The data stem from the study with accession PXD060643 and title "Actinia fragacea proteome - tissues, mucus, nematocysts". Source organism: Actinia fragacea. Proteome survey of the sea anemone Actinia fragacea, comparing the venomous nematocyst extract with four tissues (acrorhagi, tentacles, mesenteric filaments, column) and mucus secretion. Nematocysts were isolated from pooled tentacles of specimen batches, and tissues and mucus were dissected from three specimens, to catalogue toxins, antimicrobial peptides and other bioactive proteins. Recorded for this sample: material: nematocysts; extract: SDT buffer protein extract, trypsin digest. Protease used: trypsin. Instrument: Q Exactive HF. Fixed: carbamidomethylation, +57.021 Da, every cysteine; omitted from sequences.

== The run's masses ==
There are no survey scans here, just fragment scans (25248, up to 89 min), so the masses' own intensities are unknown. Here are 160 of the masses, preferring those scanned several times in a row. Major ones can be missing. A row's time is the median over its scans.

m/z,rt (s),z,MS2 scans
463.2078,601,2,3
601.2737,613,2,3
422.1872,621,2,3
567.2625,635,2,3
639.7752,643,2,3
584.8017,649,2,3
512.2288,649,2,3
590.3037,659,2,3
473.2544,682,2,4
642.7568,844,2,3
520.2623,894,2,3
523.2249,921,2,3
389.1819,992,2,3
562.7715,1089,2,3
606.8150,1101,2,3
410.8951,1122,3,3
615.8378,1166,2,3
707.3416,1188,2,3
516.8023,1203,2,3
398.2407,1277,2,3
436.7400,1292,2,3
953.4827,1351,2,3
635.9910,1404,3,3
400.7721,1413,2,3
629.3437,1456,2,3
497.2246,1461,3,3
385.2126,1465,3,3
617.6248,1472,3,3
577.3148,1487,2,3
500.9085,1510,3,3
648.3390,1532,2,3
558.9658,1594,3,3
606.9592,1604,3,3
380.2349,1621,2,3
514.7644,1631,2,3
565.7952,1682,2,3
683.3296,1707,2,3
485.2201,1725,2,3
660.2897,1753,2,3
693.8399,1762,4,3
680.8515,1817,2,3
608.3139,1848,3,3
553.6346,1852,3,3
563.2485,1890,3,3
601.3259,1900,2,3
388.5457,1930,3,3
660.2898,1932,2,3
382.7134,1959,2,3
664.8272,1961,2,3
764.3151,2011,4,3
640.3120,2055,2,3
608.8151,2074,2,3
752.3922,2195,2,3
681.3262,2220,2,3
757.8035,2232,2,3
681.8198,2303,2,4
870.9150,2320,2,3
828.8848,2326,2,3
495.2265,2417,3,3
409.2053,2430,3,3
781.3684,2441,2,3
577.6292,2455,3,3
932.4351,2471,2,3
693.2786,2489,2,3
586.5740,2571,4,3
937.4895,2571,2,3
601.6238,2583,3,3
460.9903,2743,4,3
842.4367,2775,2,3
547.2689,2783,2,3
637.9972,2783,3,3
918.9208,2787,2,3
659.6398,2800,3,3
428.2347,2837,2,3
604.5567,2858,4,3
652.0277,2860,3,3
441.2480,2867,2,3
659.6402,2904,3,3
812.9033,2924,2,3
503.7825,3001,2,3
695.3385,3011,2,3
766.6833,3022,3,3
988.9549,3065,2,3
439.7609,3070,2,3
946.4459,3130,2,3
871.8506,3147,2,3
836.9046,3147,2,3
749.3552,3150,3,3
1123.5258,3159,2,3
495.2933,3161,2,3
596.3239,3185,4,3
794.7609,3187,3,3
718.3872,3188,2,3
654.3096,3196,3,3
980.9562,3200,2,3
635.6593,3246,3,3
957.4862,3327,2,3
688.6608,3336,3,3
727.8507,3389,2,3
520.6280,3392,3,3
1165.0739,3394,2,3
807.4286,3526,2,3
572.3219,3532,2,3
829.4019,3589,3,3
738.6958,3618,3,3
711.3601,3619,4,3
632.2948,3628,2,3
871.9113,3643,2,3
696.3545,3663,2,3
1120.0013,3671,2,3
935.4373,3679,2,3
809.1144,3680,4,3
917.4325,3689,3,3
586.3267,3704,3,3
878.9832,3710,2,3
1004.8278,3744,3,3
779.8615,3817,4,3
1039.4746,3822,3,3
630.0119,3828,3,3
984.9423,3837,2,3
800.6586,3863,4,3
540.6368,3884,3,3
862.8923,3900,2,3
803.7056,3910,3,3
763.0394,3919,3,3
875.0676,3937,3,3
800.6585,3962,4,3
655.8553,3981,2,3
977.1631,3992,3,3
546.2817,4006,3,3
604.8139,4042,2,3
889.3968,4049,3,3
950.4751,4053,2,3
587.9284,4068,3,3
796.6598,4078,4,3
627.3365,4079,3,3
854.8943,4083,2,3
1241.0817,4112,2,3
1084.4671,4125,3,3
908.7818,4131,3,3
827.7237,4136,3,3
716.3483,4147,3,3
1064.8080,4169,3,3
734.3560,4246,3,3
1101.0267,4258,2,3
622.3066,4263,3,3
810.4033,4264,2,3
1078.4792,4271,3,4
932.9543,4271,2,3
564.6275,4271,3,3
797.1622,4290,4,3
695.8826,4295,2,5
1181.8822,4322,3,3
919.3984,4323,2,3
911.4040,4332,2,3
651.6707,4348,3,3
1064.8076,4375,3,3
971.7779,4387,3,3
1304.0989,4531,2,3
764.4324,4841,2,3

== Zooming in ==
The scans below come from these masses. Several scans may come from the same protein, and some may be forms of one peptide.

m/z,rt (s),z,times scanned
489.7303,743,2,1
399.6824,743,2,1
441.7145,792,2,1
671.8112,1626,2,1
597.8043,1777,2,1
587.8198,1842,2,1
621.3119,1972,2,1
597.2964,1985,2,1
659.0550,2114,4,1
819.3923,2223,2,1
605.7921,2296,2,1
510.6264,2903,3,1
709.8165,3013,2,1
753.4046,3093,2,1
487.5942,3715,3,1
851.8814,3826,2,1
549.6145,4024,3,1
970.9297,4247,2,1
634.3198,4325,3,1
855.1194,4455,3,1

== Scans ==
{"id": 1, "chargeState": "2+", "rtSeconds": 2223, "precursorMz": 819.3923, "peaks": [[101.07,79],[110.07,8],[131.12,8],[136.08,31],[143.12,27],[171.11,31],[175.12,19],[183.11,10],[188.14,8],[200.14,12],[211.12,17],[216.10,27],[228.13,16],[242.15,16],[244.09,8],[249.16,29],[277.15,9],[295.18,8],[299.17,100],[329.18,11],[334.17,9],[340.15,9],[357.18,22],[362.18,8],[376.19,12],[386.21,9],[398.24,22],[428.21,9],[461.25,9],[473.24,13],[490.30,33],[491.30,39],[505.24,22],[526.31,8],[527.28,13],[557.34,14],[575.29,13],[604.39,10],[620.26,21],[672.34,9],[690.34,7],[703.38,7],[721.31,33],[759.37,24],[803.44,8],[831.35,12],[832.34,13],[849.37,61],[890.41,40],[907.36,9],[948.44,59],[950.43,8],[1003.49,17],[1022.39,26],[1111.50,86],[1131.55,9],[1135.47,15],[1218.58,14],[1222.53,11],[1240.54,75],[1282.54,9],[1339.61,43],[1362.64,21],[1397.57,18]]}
Assignments: {"y1": 175.12, "y3": 376.19, "y4": 505.24, "y5": 620.26, "y6": 721.31, "y7": 849.37, "y8": 948.44, "y9": 1111.50, "y10": 1240.54, "y11": 1339.61, "b2": 171.11, "b3": 299.17, "b4": 398.24, "b5": 527.28, "b6": 690.34, "y7-H2O": 831.35, "y7-NH3": 832.34, "y10-H2O": 1222.53, "b6-H2O": 672.34, "a2": 143.12, "internal QV-CO": 200.14, "internal EN-CO": 216.10, "internal QV": 228.13, "internal LQ": 242.15, "internal EN": 244.09, "internal VQT": 329.18, "internal QVE": 357.18, "imm Q": 101.07, "imm Y": 136.08}
Best match: GLQVEYVQTDENSR [0.99]
From: Glutamine amidotransferase-like class 1 domain-containing protein 1 (LOC116295853, A0A6P8I4F6, Actinia tenebrosa)

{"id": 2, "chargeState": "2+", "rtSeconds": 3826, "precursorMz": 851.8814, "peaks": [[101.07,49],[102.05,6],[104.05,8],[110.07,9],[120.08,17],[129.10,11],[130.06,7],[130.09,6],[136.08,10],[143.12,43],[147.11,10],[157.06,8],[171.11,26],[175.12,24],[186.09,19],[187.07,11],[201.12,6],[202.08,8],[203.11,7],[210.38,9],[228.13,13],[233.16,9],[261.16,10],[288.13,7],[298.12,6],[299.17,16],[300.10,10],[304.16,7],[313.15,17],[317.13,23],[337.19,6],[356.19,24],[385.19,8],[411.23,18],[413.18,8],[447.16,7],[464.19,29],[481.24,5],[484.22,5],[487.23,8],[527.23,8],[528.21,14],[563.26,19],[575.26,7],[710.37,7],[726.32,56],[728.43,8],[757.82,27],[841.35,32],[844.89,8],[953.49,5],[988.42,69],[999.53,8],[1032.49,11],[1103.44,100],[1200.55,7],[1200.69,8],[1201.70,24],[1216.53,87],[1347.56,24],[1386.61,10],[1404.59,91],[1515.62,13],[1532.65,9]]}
Assignments: {"y1": 175.12, "y2": 304.16, "y3": 464.19, "y4": 563.26, "y5": 726.32, "y6": 841.35, "y7": 988.42, "y8": 1103.44, "y9": 1216.53, "y10": 1347.56, "y11": 1404.59, "y12": 1532.65, "b2": 171.11, "b3": 299.17, "b4": 356.19, "b5": 487.23, "y3-NH3": 447.16, "y12-NH3": 1515.62, "y12-H2O(2+)": 757.82, "a2": 143.12, "internal QG": 186.09, "internal VQ": 228.13, "internal QGM": 317.13, "imm Q": 101.07, "imm E": 102.05, "imm M": 104.05, "imm F": 120.08, "imm Y": 136.08}
Best match: AVQGMLDFDYVCER [0.99]
From: ATP-citrate synthase (LOC116302957, A0A6P8IMK3, Actinia tenebrosa)

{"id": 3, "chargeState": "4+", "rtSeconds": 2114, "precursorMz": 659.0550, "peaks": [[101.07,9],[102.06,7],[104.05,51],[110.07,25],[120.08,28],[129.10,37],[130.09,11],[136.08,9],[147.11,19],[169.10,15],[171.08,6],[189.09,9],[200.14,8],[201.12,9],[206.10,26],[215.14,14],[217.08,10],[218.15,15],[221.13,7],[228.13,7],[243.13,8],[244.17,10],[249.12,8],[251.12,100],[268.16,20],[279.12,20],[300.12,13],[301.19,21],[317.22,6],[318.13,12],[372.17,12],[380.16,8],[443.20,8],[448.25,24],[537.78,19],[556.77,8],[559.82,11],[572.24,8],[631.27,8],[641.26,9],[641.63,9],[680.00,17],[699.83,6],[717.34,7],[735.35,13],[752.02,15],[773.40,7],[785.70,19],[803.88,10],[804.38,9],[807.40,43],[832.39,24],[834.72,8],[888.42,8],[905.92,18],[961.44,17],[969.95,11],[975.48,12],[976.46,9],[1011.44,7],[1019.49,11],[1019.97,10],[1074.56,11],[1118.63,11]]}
Assignments: {"y1": 147.11, "y2": 218.15, "y3": 317.22, "y9": 975.48, "y10(2+)": 556.77, "y14(2+)": 699.83, "y15(2+)": 735.35, "y16(2+)": 803.88, "y17(2+)": 832.39, "y18(2+)": 905.92, "y19(2+)": 969.95, "y20(2+)": 1019.49, "y20(3+)": 680.00, "y22(3+)": 752.02, "y23(3+)": 785.70, "y24(3+)": 834.72, "b2": 279.12, "b3": 380.16, "y1-H2O": 129.10, "y1-NH3": 130.09, "y2-H2O": 200.14, "y2-NH3": 201.12, "y19-NH3(2+)": 961.44, "a2": 251.12, "internal TS-H2O": 171.08, "internal TS": 189.09, "internal SE": 217.08, "internal FT-CO": 221.13, "internal VQ": 228.13, "internal FT": 249.12, "internal TSE-H2O": 300.12, "internal TSE": 318.13, "imm Q": 101.07, "imm E": 102.06, "imm M": 104.05, "imm H": 110.07, "imm F": 120.08}
Best match: MFTSEVQFGHAGASAHNDQETAVAK [0.99]
From: ATP-citrate synthase (LOC116302957, A0A6P8IMK3, Actinia tenebrosa)

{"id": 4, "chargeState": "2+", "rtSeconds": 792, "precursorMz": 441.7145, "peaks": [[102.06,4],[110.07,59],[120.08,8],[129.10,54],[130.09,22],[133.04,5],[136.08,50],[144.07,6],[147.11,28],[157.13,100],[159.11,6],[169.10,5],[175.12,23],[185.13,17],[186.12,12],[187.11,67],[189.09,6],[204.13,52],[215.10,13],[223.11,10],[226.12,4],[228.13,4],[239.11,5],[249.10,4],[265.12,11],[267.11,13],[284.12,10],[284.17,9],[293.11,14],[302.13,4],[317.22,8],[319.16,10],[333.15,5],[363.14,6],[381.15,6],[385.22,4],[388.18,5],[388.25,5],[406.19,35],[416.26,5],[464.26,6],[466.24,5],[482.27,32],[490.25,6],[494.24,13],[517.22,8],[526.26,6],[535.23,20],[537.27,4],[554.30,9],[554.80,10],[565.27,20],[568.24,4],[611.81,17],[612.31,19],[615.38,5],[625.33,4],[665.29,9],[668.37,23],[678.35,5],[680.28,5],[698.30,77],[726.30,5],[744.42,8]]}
Assignments: {"y1": 147.11, "y2": 204.13, "y3": 319.16, "y4": 406.19, "y5": 535.23, "y6": 698.30, "b2": 185.13, "y1-H2O": 129.10, "y1-NH3": 130.09, "y2-H2O": 186.12, "y2-NH3": 187.11, "y3-NH3": 302.13, "y4-H2O": 388.18, "y5-H2O": 517.22, "y6-H2O": 680.28, "a2": 157.13, "internal YE-CO": 265.12, "internal YE": 293.11, "imm E": 102.06, "imm Y": 136.08}
Best match: AIYESDGK [0.99]
From: ATP-citrate synthase (LOC116302957, A0A6P8IMK3, Actinia tenebrosa)

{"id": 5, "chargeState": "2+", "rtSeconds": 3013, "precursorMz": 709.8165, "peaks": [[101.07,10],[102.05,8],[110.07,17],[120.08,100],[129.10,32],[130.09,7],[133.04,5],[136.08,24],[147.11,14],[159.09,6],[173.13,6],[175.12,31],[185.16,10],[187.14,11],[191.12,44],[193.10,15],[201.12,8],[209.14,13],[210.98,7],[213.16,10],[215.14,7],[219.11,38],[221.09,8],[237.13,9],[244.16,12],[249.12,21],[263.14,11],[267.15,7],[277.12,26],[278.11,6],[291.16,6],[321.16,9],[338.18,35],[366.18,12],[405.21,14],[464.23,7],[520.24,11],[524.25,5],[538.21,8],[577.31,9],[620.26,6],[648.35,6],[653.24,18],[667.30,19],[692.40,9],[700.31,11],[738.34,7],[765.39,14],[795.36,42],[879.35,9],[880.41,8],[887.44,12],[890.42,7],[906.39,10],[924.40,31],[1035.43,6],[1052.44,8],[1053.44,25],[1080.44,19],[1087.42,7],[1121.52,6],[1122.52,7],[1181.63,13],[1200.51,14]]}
Assignments: {"y1": 147.11, "y3": 291.16, "y4": 405.21, "y5": 520.24, "y6": 667.30, "y7": 738.34, "y8": 795.36, "y9": 924.40, "y10": 1053.44, "y11": 1200.51, "b2": 219.11, "b3": 366.18, "y1-H2O": 129.10, "y1-NH3": 130.09, "y9-H2O": 906.39, "y10-H2O": 1035.43, "a2": 191.12, "a3": 338.18, "internal FE-CO": 249.12, "internal FE": 277.12, "imm E": 102.05, "imm F": 120.08}
Best match: AFFEEGAFDNSGK [0.99]
From: Phytanoyl-CoA dioxygenase domain-containing protein 1-like (LOC116292520, A0A6P8HSR2, Actinia tenebrosa)

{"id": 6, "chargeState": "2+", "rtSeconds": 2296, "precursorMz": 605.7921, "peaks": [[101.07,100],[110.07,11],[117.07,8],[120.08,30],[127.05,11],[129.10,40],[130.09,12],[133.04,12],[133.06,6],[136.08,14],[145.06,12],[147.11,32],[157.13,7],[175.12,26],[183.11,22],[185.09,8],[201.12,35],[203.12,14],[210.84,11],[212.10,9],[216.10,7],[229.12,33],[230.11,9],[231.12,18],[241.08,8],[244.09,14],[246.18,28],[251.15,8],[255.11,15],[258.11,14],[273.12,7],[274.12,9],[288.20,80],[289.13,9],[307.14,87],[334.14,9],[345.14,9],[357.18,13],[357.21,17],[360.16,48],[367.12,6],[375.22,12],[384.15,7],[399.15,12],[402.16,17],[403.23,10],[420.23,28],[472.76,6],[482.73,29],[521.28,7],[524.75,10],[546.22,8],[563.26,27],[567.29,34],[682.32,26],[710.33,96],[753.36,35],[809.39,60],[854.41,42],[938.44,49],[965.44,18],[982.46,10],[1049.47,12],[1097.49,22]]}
Assignments: {"y1": 147.11, "y2": 307.14, "y3": 420.23, "y4": 567.29, "y5": 682.32, "y6": 753.36, "y7": 854.41, "y8": 982.46, "y9": 1097.49, "b2": 229.12, "b3": 357.18, "y1-H2O": 129.10, "y1-NH3": 130.09, "y2-H2O": 289.13, "y8-NH3": 965.44, "y8-H2O(2+)": 482.73, "a2": 201.12, "internal ADF": 334.14, "internal DQT": 345.14, "imm Q": 101.07, "imm F": 120.08, "imm C(cam)": 133.04}
Best match: LDQTADFICK [0.99]
From: ATP-citrate synthase (LOC116302957, A0A6P8IMK3, Actinia tenebrosa)

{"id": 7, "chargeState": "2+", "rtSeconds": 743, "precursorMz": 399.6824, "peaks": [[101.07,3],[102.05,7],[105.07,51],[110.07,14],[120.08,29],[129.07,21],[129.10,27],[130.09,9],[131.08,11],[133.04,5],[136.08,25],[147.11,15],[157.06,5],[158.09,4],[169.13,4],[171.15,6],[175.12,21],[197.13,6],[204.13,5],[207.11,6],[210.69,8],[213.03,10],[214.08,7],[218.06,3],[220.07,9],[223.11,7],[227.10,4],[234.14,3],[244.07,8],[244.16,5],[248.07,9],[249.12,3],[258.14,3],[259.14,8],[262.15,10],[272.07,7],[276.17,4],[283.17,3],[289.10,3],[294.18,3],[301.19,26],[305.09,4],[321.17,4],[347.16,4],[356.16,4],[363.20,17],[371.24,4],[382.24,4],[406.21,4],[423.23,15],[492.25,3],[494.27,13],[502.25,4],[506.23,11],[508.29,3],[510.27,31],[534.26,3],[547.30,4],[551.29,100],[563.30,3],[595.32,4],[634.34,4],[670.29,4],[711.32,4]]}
Assignments: {"y1": 175.12, "y2": 276.17, "y3": 423.23, "y4": 494.27, "y5": 551.29, "y6": 711.32, "y6(2+)": 356.16, "b2": 248.07, "b3": 305.09, "y1-NH3": 158.09, "y2-NH3": 259.14, "y3-NH3": 406.21, "y5-NH3": 534.26, "y6-H2O(2+)": 347.16, "a2": 220.07, "internal CGA": 289.10, "imm F": 120.08, "imm C(cam)": 133.04}
Best match: SCGAFTR [0.99]
From: ATP-citrate synthase (LOC116302957, A0A6P8IMK3, Actinia tenebrosa)

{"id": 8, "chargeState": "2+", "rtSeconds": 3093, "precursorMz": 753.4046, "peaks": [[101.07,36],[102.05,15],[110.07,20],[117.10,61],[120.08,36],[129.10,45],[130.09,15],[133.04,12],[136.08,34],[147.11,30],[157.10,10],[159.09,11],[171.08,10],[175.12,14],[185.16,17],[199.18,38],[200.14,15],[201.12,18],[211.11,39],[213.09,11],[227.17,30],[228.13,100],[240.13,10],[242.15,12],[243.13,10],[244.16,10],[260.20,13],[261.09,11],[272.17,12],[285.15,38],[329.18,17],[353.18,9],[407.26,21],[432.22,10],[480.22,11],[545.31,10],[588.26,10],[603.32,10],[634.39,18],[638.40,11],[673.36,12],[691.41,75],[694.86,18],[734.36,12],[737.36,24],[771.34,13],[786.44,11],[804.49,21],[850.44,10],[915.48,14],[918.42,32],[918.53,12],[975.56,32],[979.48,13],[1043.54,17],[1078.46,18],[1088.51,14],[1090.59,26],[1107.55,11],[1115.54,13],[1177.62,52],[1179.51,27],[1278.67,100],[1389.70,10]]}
Assignments: {"y1": 147.11, "y2": 260.20, "y3": 407.26, "y6": 634.39, "y7": 691.41, "y8": 804.49, "y9": 918.53, "y10": 975.56, "y11": 1090.59, "y12": 1177.62, "y13": 1278.67, "b2": 228.13, "b3": 329.18, "b6": 588.26, "y1-H2O": 129.10, "y1-NH3": 130.09, "y14-NH3": 1389.70, "y14-H2O(2+)": 694.86, "b2-NH3": 211.11, "a2": 200.14, "internal GNI": 285.15, "imm Q": 101.07, "imm F": 120.08}
Best match: VQTSDGNIGGGLFIK [0.99]
From: Uncharacterized protein LOC116300809 isoform X1 (LOC116300809, A0A6P8IFX4, Actinia tenebrosa)

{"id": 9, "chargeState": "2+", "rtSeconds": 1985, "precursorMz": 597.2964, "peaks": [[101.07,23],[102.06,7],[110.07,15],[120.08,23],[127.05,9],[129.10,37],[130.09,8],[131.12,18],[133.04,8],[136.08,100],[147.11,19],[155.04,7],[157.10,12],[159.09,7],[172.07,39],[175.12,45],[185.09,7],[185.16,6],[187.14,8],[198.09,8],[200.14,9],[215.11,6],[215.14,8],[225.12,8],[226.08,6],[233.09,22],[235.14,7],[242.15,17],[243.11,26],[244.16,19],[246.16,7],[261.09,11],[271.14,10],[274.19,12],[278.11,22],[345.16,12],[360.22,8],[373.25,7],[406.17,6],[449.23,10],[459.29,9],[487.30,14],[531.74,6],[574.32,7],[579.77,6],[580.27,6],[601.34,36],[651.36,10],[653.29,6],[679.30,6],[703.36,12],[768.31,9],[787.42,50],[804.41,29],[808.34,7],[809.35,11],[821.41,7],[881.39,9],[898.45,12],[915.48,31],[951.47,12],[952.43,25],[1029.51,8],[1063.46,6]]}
Assignments: {"y1": 147.11, "y3": 360.22, "y4": 459.29, "y5": 574.32, "y6": 703.36, "y7": 804.41, "y8": 951.47, "b2": 172.07, "b3": 243.11, "y1-H2O": 129.10, "y1-NH3": 130.09, "b2-NH3": 155.04, "b3-NH3": 226.08, "a3": 215.11, "imm E": 102.06, "imm F": 120.08}
Best match: GNAFTEDVNVK [0.99]
From: Dehydrogenase/reductase SDR family member 7-like (LOC116306361, A0A6P8J2H5, Actinia tenebrosa)
Probably co-isolated: YNQWNNVVR [z=2] - y1 175.12, y2 274.19, b2 278.11, y3 373.25, b3 406.17, y4 487.30, y5 601.34, y6 787.42, y7 915.48, y8 1029.51

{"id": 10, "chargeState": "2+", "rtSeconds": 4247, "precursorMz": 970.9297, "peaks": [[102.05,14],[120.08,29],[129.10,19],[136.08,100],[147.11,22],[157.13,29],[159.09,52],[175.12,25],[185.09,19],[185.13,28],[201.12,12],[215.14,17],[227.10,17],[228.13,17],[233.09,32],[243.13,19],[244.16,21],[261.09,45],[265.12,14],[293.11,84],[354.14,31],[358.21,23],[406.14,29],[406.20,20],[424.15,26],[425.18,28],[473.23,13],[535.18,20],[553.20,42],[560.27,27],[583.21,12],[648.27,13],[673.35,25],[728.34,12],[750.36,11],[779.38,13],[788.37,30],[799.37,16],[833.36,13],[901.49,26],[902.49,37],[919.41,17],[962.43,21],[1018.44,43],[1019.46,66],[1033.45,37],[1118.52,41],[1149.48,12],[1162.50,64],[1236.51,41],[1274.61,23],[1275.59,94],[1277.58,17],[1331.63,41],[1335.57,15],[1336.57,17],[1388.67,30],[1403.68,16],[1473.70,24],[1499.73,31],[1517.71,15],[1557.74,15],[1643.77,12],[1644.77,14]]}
Assignments: {"y1": 147.11, "y2": 244.16, "y3": 358.21, "y4": 473.23, "y5": 560.27, "y6": 673.35, "y7": 788.37, "y8": 919.41, "y9": 1033.45, "y10": 1162.50, "y11": 1275.59, "y12": 1388.67, "y13": 1517.71, "b2": 261.09, "b3": 424.15, "b4": 553.20, "y1-H2O": 129.10, "y13-H2O(2+)": 750.36, "b3-H2O": 406.14, "b4-H2O": 535.18, "b5-H2O": 648.27, "a1": 102.05, "a2": 233.09, "internal LS": 201.12, "internal EI-CO": 215.14, "internal EI": 243.13, "internal YE-CO": 265.12, "internal YE": 293.11, "internal YEI": 406.20, "imm Y": 136.08}
Best match: EMYEILENMDLSDNPK [0.90]
From: Phytanoyl-CoA dioxygenase domain-containing protein 1-like (LOC116292520, A0A6P8HSR2, Actinia tenebrosa)

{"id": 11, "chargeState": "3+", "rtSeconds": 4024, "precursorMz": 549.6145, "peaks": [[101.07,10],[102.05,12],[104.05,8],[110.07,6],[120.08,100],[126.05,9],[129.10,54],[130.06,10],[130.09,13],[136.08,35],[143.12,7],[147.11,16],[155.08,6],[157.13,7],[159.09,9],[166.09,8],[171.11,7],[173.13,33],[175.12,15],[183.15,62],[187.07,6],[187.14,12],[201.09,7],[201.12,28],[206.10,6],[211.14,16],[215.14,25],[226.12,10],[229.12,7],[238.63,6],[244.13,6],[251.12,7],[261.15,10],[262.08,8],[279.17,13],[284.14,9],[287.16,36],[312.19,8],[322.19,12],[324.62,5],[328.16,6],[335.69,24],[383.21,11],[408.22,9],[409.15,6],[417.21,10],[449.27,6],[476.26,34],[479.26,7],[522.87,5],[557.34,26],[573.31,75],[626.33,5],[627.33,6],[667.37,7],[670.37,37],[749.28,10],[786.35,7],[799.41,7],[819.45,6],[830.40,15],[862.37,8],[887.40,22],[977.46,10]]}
Assignments: {"y1": 175.12, "y4": 476.26, "y4(2+)": 238.63, "y5": 573.31, "y5(2+)": 287.16, "y6": 670.37, "y6(2+)": 335.69, "b7": 830.40, "b8": 977.46, "imm E": 102.05, "imm F": 120.08, "imm W": 159.09}
Best match: TKWGEIDFPPPFGR [0.85]
From: ATP-citrate synthase (LOC116302957, A0A6P8IMK3, Actinia tenebrosa)

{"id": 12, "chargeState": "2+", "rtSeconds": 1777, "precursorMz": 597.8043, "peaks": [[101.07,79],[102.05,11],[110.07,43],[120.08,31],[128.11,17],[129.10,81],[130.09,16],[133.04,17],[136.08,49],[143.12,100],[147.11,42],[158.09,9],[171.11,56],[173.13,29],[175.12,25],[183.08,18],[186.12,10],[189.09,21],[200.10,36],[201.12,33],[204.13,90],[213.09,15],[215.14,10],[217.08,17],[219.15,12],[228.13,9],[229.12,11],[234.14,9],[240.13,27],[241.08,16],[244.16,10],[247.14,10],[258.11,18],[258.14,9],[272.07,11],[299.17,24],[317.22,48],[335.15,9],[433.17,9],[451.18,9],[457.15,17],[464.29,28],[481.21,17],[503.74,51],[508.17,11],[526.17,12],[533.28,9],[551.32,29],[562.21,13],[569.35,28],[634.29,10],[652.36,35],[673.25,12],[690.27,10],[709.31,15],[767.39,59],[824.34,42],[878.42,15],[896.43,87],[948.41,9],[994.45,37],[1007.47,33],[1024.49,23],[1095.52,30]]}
Assignments: {"y1": 147.11, "y2": 204.13, "y3": 317.22, "y4": 464.29, "y5": 551.32, "y6": 652.36, "y7": 767.39, "y8": 896.43, "y9": 1024.49, "y10": 1095.52, "b2": 171.11, "b3": 299.17, "y1-H2O": 129.10, "y1-NH3": 130.09, "y2-H2O": 186.12, "y8-H2O": 878.42, "y9-NH3": 1007.47, "y9-H2O(2+)": 503.74, "a2": 143.12, "internal TS": 189.09, "internal AQ": 200.10, "internal DT": 217.08, "internal QE": 258.11, "internal DTSF": 451.18, "imm Q": 101.07, "imm E": 102.05, "imm F": 120.08}
Best match: VAQEDTSFIGK [0.99]
From: NADPH--cytochrome P450 reductase (LOC116303339, A0A6P8IPB5, Actinia tenebrosa)

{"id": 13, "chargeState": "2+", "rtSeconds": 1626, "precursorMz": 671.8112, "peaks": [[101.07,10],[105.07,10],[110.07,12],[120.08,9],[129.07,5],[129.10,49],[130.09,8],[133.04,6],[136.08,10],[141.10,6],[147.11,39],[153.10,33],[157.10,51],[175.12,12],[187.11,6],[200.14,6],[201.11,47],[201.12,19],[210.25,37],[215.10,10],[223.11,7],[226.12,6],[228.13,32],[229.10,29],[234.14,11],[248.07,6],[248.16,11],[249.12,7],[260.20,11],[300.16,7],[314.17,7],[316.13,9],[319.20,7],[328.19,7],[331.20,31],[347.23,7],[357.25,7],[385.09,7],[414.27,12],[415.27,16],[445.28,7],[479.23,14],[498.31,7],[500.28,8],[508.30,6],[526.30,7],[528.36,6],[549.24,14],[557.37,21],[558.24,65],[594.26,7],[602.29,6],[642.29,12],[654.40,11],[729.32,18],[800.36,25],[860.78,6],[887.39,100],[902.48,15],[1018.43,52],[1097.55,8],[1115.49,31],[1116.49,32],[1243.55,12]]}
Assignments: {"y1": 147.11, "y2": 248.16, "y3": 319.20, "y4": 479.23, "y5": 642.29, "y6": 729.32, "y7": 800.36, "y8": 887.39, "y9": 1018.43, "y10": 1115.49, "y10(2+)": 558.24, "y12": 1243.55, "b2": 157.10, "b3": 228.13, "y1-NH3": 130.09, "y10-H2O(2+)": 549.24, "a2": 129.10, "a3": 200.14, "internal GA-CO": 101.07, "internal GA": 129.07, "internal PM-CO": 201.11, "internal GAP": 226.12, "internal PM": 229.10, "internal PMS": 316.13, "imm C(cam)": 133.04, "imm Y": 136.08, "y10 iso1": 1116.49}
Best match: VGAPMSASYCATK [0.99]
From: Dehydrogenase/reductase SDR family member 7-like (LOC116306361, A0A6P8J2H5, Actinia tenebrosa)

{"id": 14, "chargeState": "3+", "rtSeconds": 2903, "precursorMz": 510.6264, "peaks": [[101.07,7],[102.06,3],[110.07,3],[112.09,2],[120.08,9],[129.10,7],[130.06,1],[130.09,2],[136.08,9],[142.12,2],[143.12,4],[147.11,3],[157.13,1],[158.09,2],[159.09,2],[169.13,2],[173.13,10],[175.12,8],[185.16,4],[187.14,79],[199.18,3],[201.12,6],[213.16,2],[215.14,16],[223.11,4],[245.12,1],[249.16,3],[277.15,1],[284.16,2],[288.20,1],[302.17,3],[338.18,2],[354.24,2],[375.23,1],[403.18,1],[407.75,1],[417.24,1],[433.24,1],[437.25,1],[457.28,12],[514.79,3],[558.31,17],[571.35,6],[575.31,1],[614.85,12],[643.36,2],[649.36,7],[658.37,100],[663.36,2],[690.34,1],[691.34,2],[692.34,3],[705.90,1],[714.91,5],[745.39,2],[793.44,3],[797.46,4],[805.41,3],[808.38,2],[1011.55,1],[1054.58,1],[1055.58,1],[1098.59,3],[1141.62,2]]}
Assignments: {"y1": 175.12, "y3": 375.23, "y5": 571.35, "y7(2+)": 407.75, "y8(2+)": 457.28, "y9(2+)": 514.79, "y10(2+)": 558.31, "y11(2+)": 614.85, "y12(2+)": 658.37, "y13(2+)": 714.91, "b2": 215.14, "b3": 302.17, "y1-NH3": 158.09, "y2-NH3": 245.12, "y7-NH3": 797.46, "y9-NH3": 1011.55, "y10-NH3": 1098.59, "y12-H2O(2+)": 649.36, "y13-H2O(2+)": 705.90, "b3-H2O": 284.16, "a2": 187.14, "internal LS-CO": 173.13, "internal VL-CO": 185.16, "internal LS": 201.12, "internal VL": 213.16, "internal SLSN(deam)": 403.18, "imm R-NH3": 112.09}
Best match: TLSLSN(deam)VSRPVLSR [0.99]
From: ATP-citrate synthase (LOC116302957, A0A6P8IMK3, Actinia tenebrosa)

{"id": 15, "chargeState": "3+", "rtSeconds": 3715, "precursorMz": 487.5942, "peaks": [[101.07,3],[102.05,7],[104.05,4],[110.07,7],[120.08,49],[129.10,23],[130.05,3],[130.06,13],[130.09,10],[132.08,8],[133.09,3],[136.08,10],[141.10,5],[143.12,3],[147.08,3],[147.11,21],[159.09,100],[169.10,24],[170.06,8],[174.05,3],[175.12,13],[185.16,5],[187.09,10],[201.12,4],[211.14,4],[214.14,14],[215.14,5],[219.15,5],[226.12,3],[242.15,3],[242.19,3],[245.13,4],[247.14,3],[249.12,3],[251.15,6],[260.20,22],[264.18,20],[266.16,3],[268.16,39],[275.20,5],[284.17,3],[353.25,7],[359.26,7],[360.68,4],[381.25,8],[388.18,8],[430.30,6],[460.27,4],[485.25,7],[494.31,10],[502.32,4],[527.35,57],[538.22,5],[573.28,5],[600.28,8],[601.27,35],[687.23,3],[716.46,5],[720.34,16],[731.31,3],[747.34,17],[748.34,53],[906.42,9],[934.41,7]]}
Assignments: {"y1": 147.11, "y2": 260.20, "y3": 359.26, "y4": 430.30, "y5": 527.35, "y5(2+)": 264.18, "b4": 601.27, "b5": 748.34, "b6": 934.41, "y1-H2O": 129.10, "y1-NH3": 130.09, "y2-H2O": 242.19, "b5-NH3": 731.31, "a4": 573.28, "a5": 720.34, "a6": 906.42, "internal PA-CO": 141.10, "internal PA": 169.10, "internal PAV": 268.16, "internal PAVL": 381.25, "imm E": 102.05, "imm F": 120.08, "imm W": 159.09}
Best match: WREEFWPAVLK [0.99]
From: NADPH--cytochrome P450 reductase (LOC116303339, A0A6P8IPB5, Actinia tenebrosa)

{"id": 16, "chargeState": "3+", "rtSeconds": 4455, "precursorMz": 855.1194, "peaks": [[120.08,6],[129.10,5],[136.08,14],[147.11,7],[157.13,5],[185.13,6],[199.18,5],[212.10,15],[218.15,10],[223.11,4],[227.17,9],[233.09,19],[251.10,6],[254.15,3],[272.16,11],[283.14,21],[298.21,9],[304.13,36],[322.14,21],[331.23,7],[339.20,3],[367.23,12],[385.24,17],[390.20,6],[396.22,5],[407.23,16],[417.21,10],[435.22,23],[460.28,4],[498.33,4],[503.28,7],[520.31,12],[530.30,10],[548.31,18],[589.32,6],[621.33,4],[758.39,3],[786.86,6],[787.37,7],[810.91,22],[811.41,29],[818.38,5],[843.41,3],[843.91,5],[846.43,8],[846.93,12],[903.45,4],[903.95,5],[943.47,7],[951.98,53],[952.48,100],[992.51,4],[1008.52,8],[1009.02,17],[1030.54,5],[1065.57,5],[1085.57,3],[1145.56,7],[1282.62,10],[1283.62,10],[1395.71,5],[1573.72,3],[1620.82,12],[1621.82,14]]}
Assignments: {"y1": 147.11, "y2": 218.15, "y3": 331.23, "y4": 460.28, "y5": 589.32, "y7": 818.38, "y9": 1030.54, "y10": 1145.56, "y11": 1282.62, "y12": 1395.71, "y15": 1620.82, "y15(2+)": 810.91, "y16(2+)": 846.43, "y17(2+)": 903.45, "y18(2+)": 951.98, "y19(2+)": 1008.52, "b2": 251.10, "b3": 322.14, "b4": 435.22, "b5": 548.31, "y1-H2O": 129.10, "y18-NH3(2+)": 943.47, "b2-H2O": 233.09, "b3-H2O": 304.13, "b4-H2O": 417.21, "b5-H2O": 530.30, "a2": 223.11, "a4": 407.23, "a5": 520.31, "internal AI-CO": 157.13, "internal AI": 185.13, "internal IL-CO": 199.18, "internal PN": 212.10, "internal IL": 227.17, "internal SAI-H2O": 254.15, "internal SAI": 272.16, "internal PNA": 283.14, "internal AIL": 298.21, "internal PGAL": 339.20, "internal SAIL": 385.24, "internal IPNA": 396.22, "imm Y": 136.08, "y15(2+) iso1": 811.41, "y16(2+) iso1": 846.93, "y17(2+) iso1": 903.95, "y18(2+) iso1": 952.48, "y19(2+) iso1": 1009.02, "y11 iso1": 1283.62, "y15 iso1": 1621.82}
Best match: YSAILIPNAPGALHDLVNDEELAK [0.99]
From: Glutamine amidotransferase-like class 1 domain-containing protein 1 (LOC116295853, A0A6P8I4F6, Actinia tenebrosa)

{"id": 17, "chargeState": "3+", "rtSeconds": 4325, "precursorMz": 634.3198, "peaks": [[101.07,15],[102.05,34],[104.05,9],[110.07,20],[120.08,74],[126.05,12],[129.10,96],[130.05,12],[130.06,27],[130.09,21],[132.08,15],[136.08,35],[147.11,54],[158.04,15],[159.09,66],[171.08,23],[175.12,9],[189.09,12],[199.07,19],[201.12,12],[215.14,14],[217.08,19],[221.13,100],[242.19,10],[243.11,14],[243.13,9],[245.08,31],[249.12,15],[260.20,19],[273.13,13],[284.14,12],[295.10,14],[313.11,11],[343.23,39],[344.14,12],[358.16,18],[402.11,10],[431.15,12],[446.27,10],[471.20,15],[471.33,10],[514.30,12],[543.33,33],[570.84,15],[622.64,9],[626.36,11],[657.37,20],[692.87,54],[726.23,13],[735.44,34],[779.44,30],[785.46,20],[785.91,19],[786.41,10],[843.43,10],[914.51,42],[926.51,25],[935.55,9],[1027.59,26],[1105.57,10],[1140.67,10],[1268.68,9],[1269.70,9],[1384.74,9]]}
Assignments: {"y1": 147.11, "y2": 260.20, "y3": 446.27, "y4": 543.33, "y5": 657.37, "y6": 785.46, "y7": 914.51, "y8": 1027.59, "y8(2+)": 514.30, "y9": 1140.67, "y9(2+)": 570.84, "y11": 1384.74, "y11(2+)": 692.87, "y12(2+)": 785.91, "b2": 217.08, "y1-H2O": 129.10, "y1-NH3": 130.09, "y2-H2O": 242.19, "y10-H2O(2+)": 626.36, "b2-H2O": 199.07, "b3-H2O": 313.11, "a1": 102.05, "a2": 189.09, "internal DEL": 358.16, "internal WDE": 431.15, "imm W": 159.09}
Best match: ESNWDELIEKNPWLK [0.99]
From: ATP-citrate synthase (LOC116302957, A0A6P8IMK3, Actinia tenebrosa)

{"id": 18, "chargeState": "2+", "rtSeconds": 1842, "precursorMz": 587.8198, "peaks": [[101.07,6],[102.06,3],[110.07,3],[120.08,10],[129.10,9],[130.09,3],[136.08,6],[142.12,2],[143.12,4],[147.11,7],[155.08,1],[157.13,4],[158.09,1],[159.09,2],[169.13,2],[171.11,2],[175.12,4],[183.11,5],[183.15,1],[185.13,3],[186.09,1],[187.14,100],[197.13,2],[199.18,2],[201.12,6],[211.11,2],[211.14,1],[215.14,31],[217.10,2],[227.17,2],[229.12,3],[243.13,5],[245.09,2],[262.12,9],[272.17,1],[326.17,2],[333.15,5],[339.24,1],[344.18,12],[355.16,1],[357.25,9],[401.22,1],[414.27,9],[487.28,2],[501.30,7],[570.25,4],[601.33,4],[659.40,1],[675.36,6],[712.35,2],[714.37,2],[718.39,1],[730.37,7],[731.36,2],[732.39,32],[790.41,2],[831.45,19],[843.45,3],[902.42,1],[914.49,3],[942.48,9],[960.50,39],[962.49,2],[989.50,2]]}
Assignments: {"y1": 147.11, "y3": 357.25, "y4": 414.27, "y5": 501.30, "y7": 675.36, "y8": 732.39, "y9": 831.45, "y10": 960.50, "b2": 215.14, "b3": 344.18, "y1-H2O": 129.10, "y1-NH3": 130.09, "y3-H2O": 339.24, "y8-H2O": 714.37, "y10-H2O": 942.48, "b2-H2O": 197.13, "b3-H2O": 326.17, "a2": 187.14, "internal GP": 155.08, "internal PL-CO": 183.15, "internal EV-CO": 201.12, "internal EV-H2O": 211.11, "internal PL": 211.14, "internal EV": 229.12, "internal IE": 243.13, "imm E": 102.06}
Best match: TIEVGSSSGPLK [0.99]
From: ATP-citrate synthase (LOC116302957, A0A6P8IMK3, Actinia tenebrosa)
Probably co-isolated: FNAIEGGPGSVK [z=2] - b2 262.12, b3 333.15, y5 487.28, y7 601.33, y8 730.37, y9 843.45, y10 914.49

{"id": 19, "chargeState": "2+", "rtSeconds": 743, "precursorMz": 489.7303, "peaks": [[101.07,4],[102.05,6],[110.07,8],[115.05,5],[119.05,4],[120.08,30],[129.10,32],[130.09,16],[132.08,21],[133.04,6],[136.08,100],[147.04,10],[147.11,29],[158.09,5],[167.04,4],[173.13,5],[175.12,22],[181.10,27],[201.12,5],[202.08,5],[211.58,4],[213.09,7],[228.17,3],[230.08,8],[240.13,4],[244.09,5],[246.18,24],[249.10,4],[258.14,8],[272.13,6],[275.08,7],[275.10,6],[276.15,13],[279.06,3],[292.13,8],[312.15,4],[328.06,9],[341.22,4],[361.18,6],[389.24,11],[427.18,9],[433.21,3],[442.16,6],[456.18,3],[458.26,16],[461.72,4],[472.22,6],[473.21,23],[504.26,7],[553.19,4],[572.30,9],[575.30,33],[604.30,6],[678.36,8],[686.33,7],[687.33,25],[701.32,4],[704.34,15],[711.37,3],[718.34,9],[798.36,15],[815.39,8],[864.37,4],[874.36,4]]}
Assignments: {"y1": 147.11, "y2": 246.18, "y4": 458.26, "y5": 572.30, "y6": 687.33, "y7": 815.39, "b2": 292.13, "y1-H2O": 129.10, "y1-NH3": 130.09, "y2-H2O": 228.17, "y7-NH3": 798.36, "b2-NH3": 275.10, "internal PDV": 312.15, "internal DNPD": 442.16, "imm Q": 101.07, "imm Y": 136.08}
Best match: YQDNPDVK [0.99]
From: ATP-citrate synthase (LOC116302957, A0A6P8IMK3, Actinia tenebrosa)

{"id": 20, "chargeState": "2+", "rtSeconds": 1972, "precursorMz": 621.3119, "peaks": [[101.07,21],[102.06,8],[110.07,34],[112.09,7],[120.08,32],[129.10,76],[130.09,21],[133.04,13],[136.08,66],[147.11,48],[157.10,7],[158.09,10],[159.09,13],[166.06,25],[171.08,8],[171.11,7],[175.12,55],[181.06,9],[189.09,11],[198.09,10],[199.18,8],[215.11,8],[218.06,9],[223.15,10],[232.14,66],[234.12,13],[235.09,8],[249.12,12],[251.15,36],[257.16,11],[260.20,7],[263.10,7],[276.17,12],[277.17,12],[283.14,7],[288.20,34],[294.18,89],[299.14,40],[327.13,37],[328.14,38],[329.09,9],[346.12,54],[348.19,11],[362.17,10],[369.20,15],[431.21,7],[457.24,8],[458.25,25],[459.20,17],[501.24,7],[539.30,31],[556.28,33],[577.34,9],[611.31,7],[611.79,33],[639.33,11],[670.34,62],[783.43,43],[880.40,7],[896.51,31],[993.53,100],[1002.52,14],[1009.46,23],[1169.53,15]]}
Assignments: {"y1": 175.12, "y3": 369.20, "y5": 539.30, "y6": 670.34, "y7": 783.43, "y8": 896.51, "b2": 218.06, "b3": 346.12, "b4": 459.20, "y1-NH3": 158.09, "b3-NH3": 329.09, "a1": 133.04, "a4": 431.21, "imm Q": 101.07, "imm H": 110.07, "imm R-NH3": 112.09}
Best match: CGQLIMGIGHR [0.90]
From: ATP-citrate synthase (LOC116302957, A0A6P8IMK3, Actinia tenebrosa)

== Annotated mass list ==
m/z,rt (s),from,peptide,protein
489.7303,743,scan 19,YQDNPDVK,ATP-citrate synthase (A0A6P8IMK3)
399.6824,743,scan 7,SCGAFTR,ATP-citrate synthase (A0A6P8IMK3)
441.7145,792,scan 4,AIYESDGK,ATP-citrate synthase (A0A6P8IMK3)
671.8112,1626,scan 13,VGAPMSASYCATK,Dehydrogenase/reductase SDR family member 7-like (A0A6P8J2H5)
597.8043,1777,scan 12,VAQEDTSFIGK,NADPH--cytochrome P450 reductase (A0A6P8IPB5)
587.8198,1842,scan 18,TIEVGSSSGPLK,ATP-citrate synthase (A0A6P8IMK3)
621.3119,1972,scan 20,CGQLIMGIGHR,ATP-citrate synthase (A0A6P8IMK3)
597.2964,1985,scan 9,GNAFTEDVNVK,Dehydrogenase/reductase SDR family member 7-like (A0A6P8J2H5)
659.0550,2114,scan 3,MFTSEVQFGHAGASAHNDQETAVAK,ATP-citrate synthase (A0A6P8IMK3)
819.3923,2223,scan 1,GLQVEYVQTDENSR,Glutamine amidotransferase-like class 1 domain-containing protein 1 (A0A6P8I4F6)
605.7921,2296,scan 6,LDQTADFICK,ATP-citrate synthase (A0A6P8IMK3)
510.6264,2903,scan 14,TLSLSN(deam)VSRPVLSR,ATP-citrate synthase (A0A6P8IMK3)
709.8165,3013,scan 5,AFFEEGAFDNSGK,Phytanoyl-CoA dioxygenase domain-containing protein 1-like (A0A6P8HSR2)
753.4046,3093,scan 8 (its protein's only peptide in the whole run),VQTSDGNIGGGLFIK,Uncharacterized protein LOC116300809 isoform X1 (A0A6P8IFX4) (rests on one peptide)
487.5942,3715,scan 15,WREEFWPAVLK,NADPH--cytochrome P450 reductase (A0A6P8IPB5)
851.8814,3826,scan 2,AVQGMLDFDYVCER,ATP-citrate synthase (A0A6P8IMK3)
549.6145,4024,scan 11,TKWGEIDFPPPFGR,ATP-citrate synthase (A0A6P8IMK3)
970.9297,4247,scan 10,EMYEILENMDLSDNPK,Phytanoyl-CoA dioxygenase domain-containing protein 1-like (A0A6P8HSR2)
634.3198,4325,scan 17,ESNWDELIEKNPWLK,ATP-citrate synthase (A0A6P8IMK3)
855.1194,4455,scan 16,YSAILIPNAPGALHDLVNDEELAK,Glutamine amidotransferase-like class 1 domain-containing protein 1 (A0A6P8I4F6)

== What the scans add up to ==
- Scans 1 and 16: 2 peptides of Glutamine amidotransferase-like class 1 domain-containing protein 1 (LOC116295853, A0A6P8I4F6, Actinia tenebrosa). These scans cover residues 43-56 and 81-104 of its 220 residues.
- Scans 2, 3, 4, 6, 7, 11, 14, 17, 18, 19 and 20: 11 peptides of ATP-citrate synthase (LOC116302957, A0A6P8IMK3, Actinia tenebrosa). These scans cover residues 5-12, 36-50, 91-102, 220-243, 457-470, 496-509, 692-699, 739-763, 954-964 and 1027-1033 of its 1093 residues.
- Scans 5 and 10: 2 peptides of Phytanoyl-CoA dioxygenase domain-containing protein 1-like (LOC116292520, A0A6P8HSR2, Actinia tenebrosa). These scans cover residues 36-51 and 75-87 of its 283 residues.
- Scans 9 and 13: 2 peptides of Dehydrogenase/reductase SDR family member 7-like (LOC116306361, A0A6P8J2H5, Actinia tenebrosa). These scans cover residues 195-207 and 242-252 of its 335 residues.
- Scans 12 and 15: 2 peptides of NADPH--cytochrome P450 reductase (LOC116303339, A0A6P8IPB5, Actinia tenebrosa). These scans cover residues 56-66 and 213-223 of its 674 residues.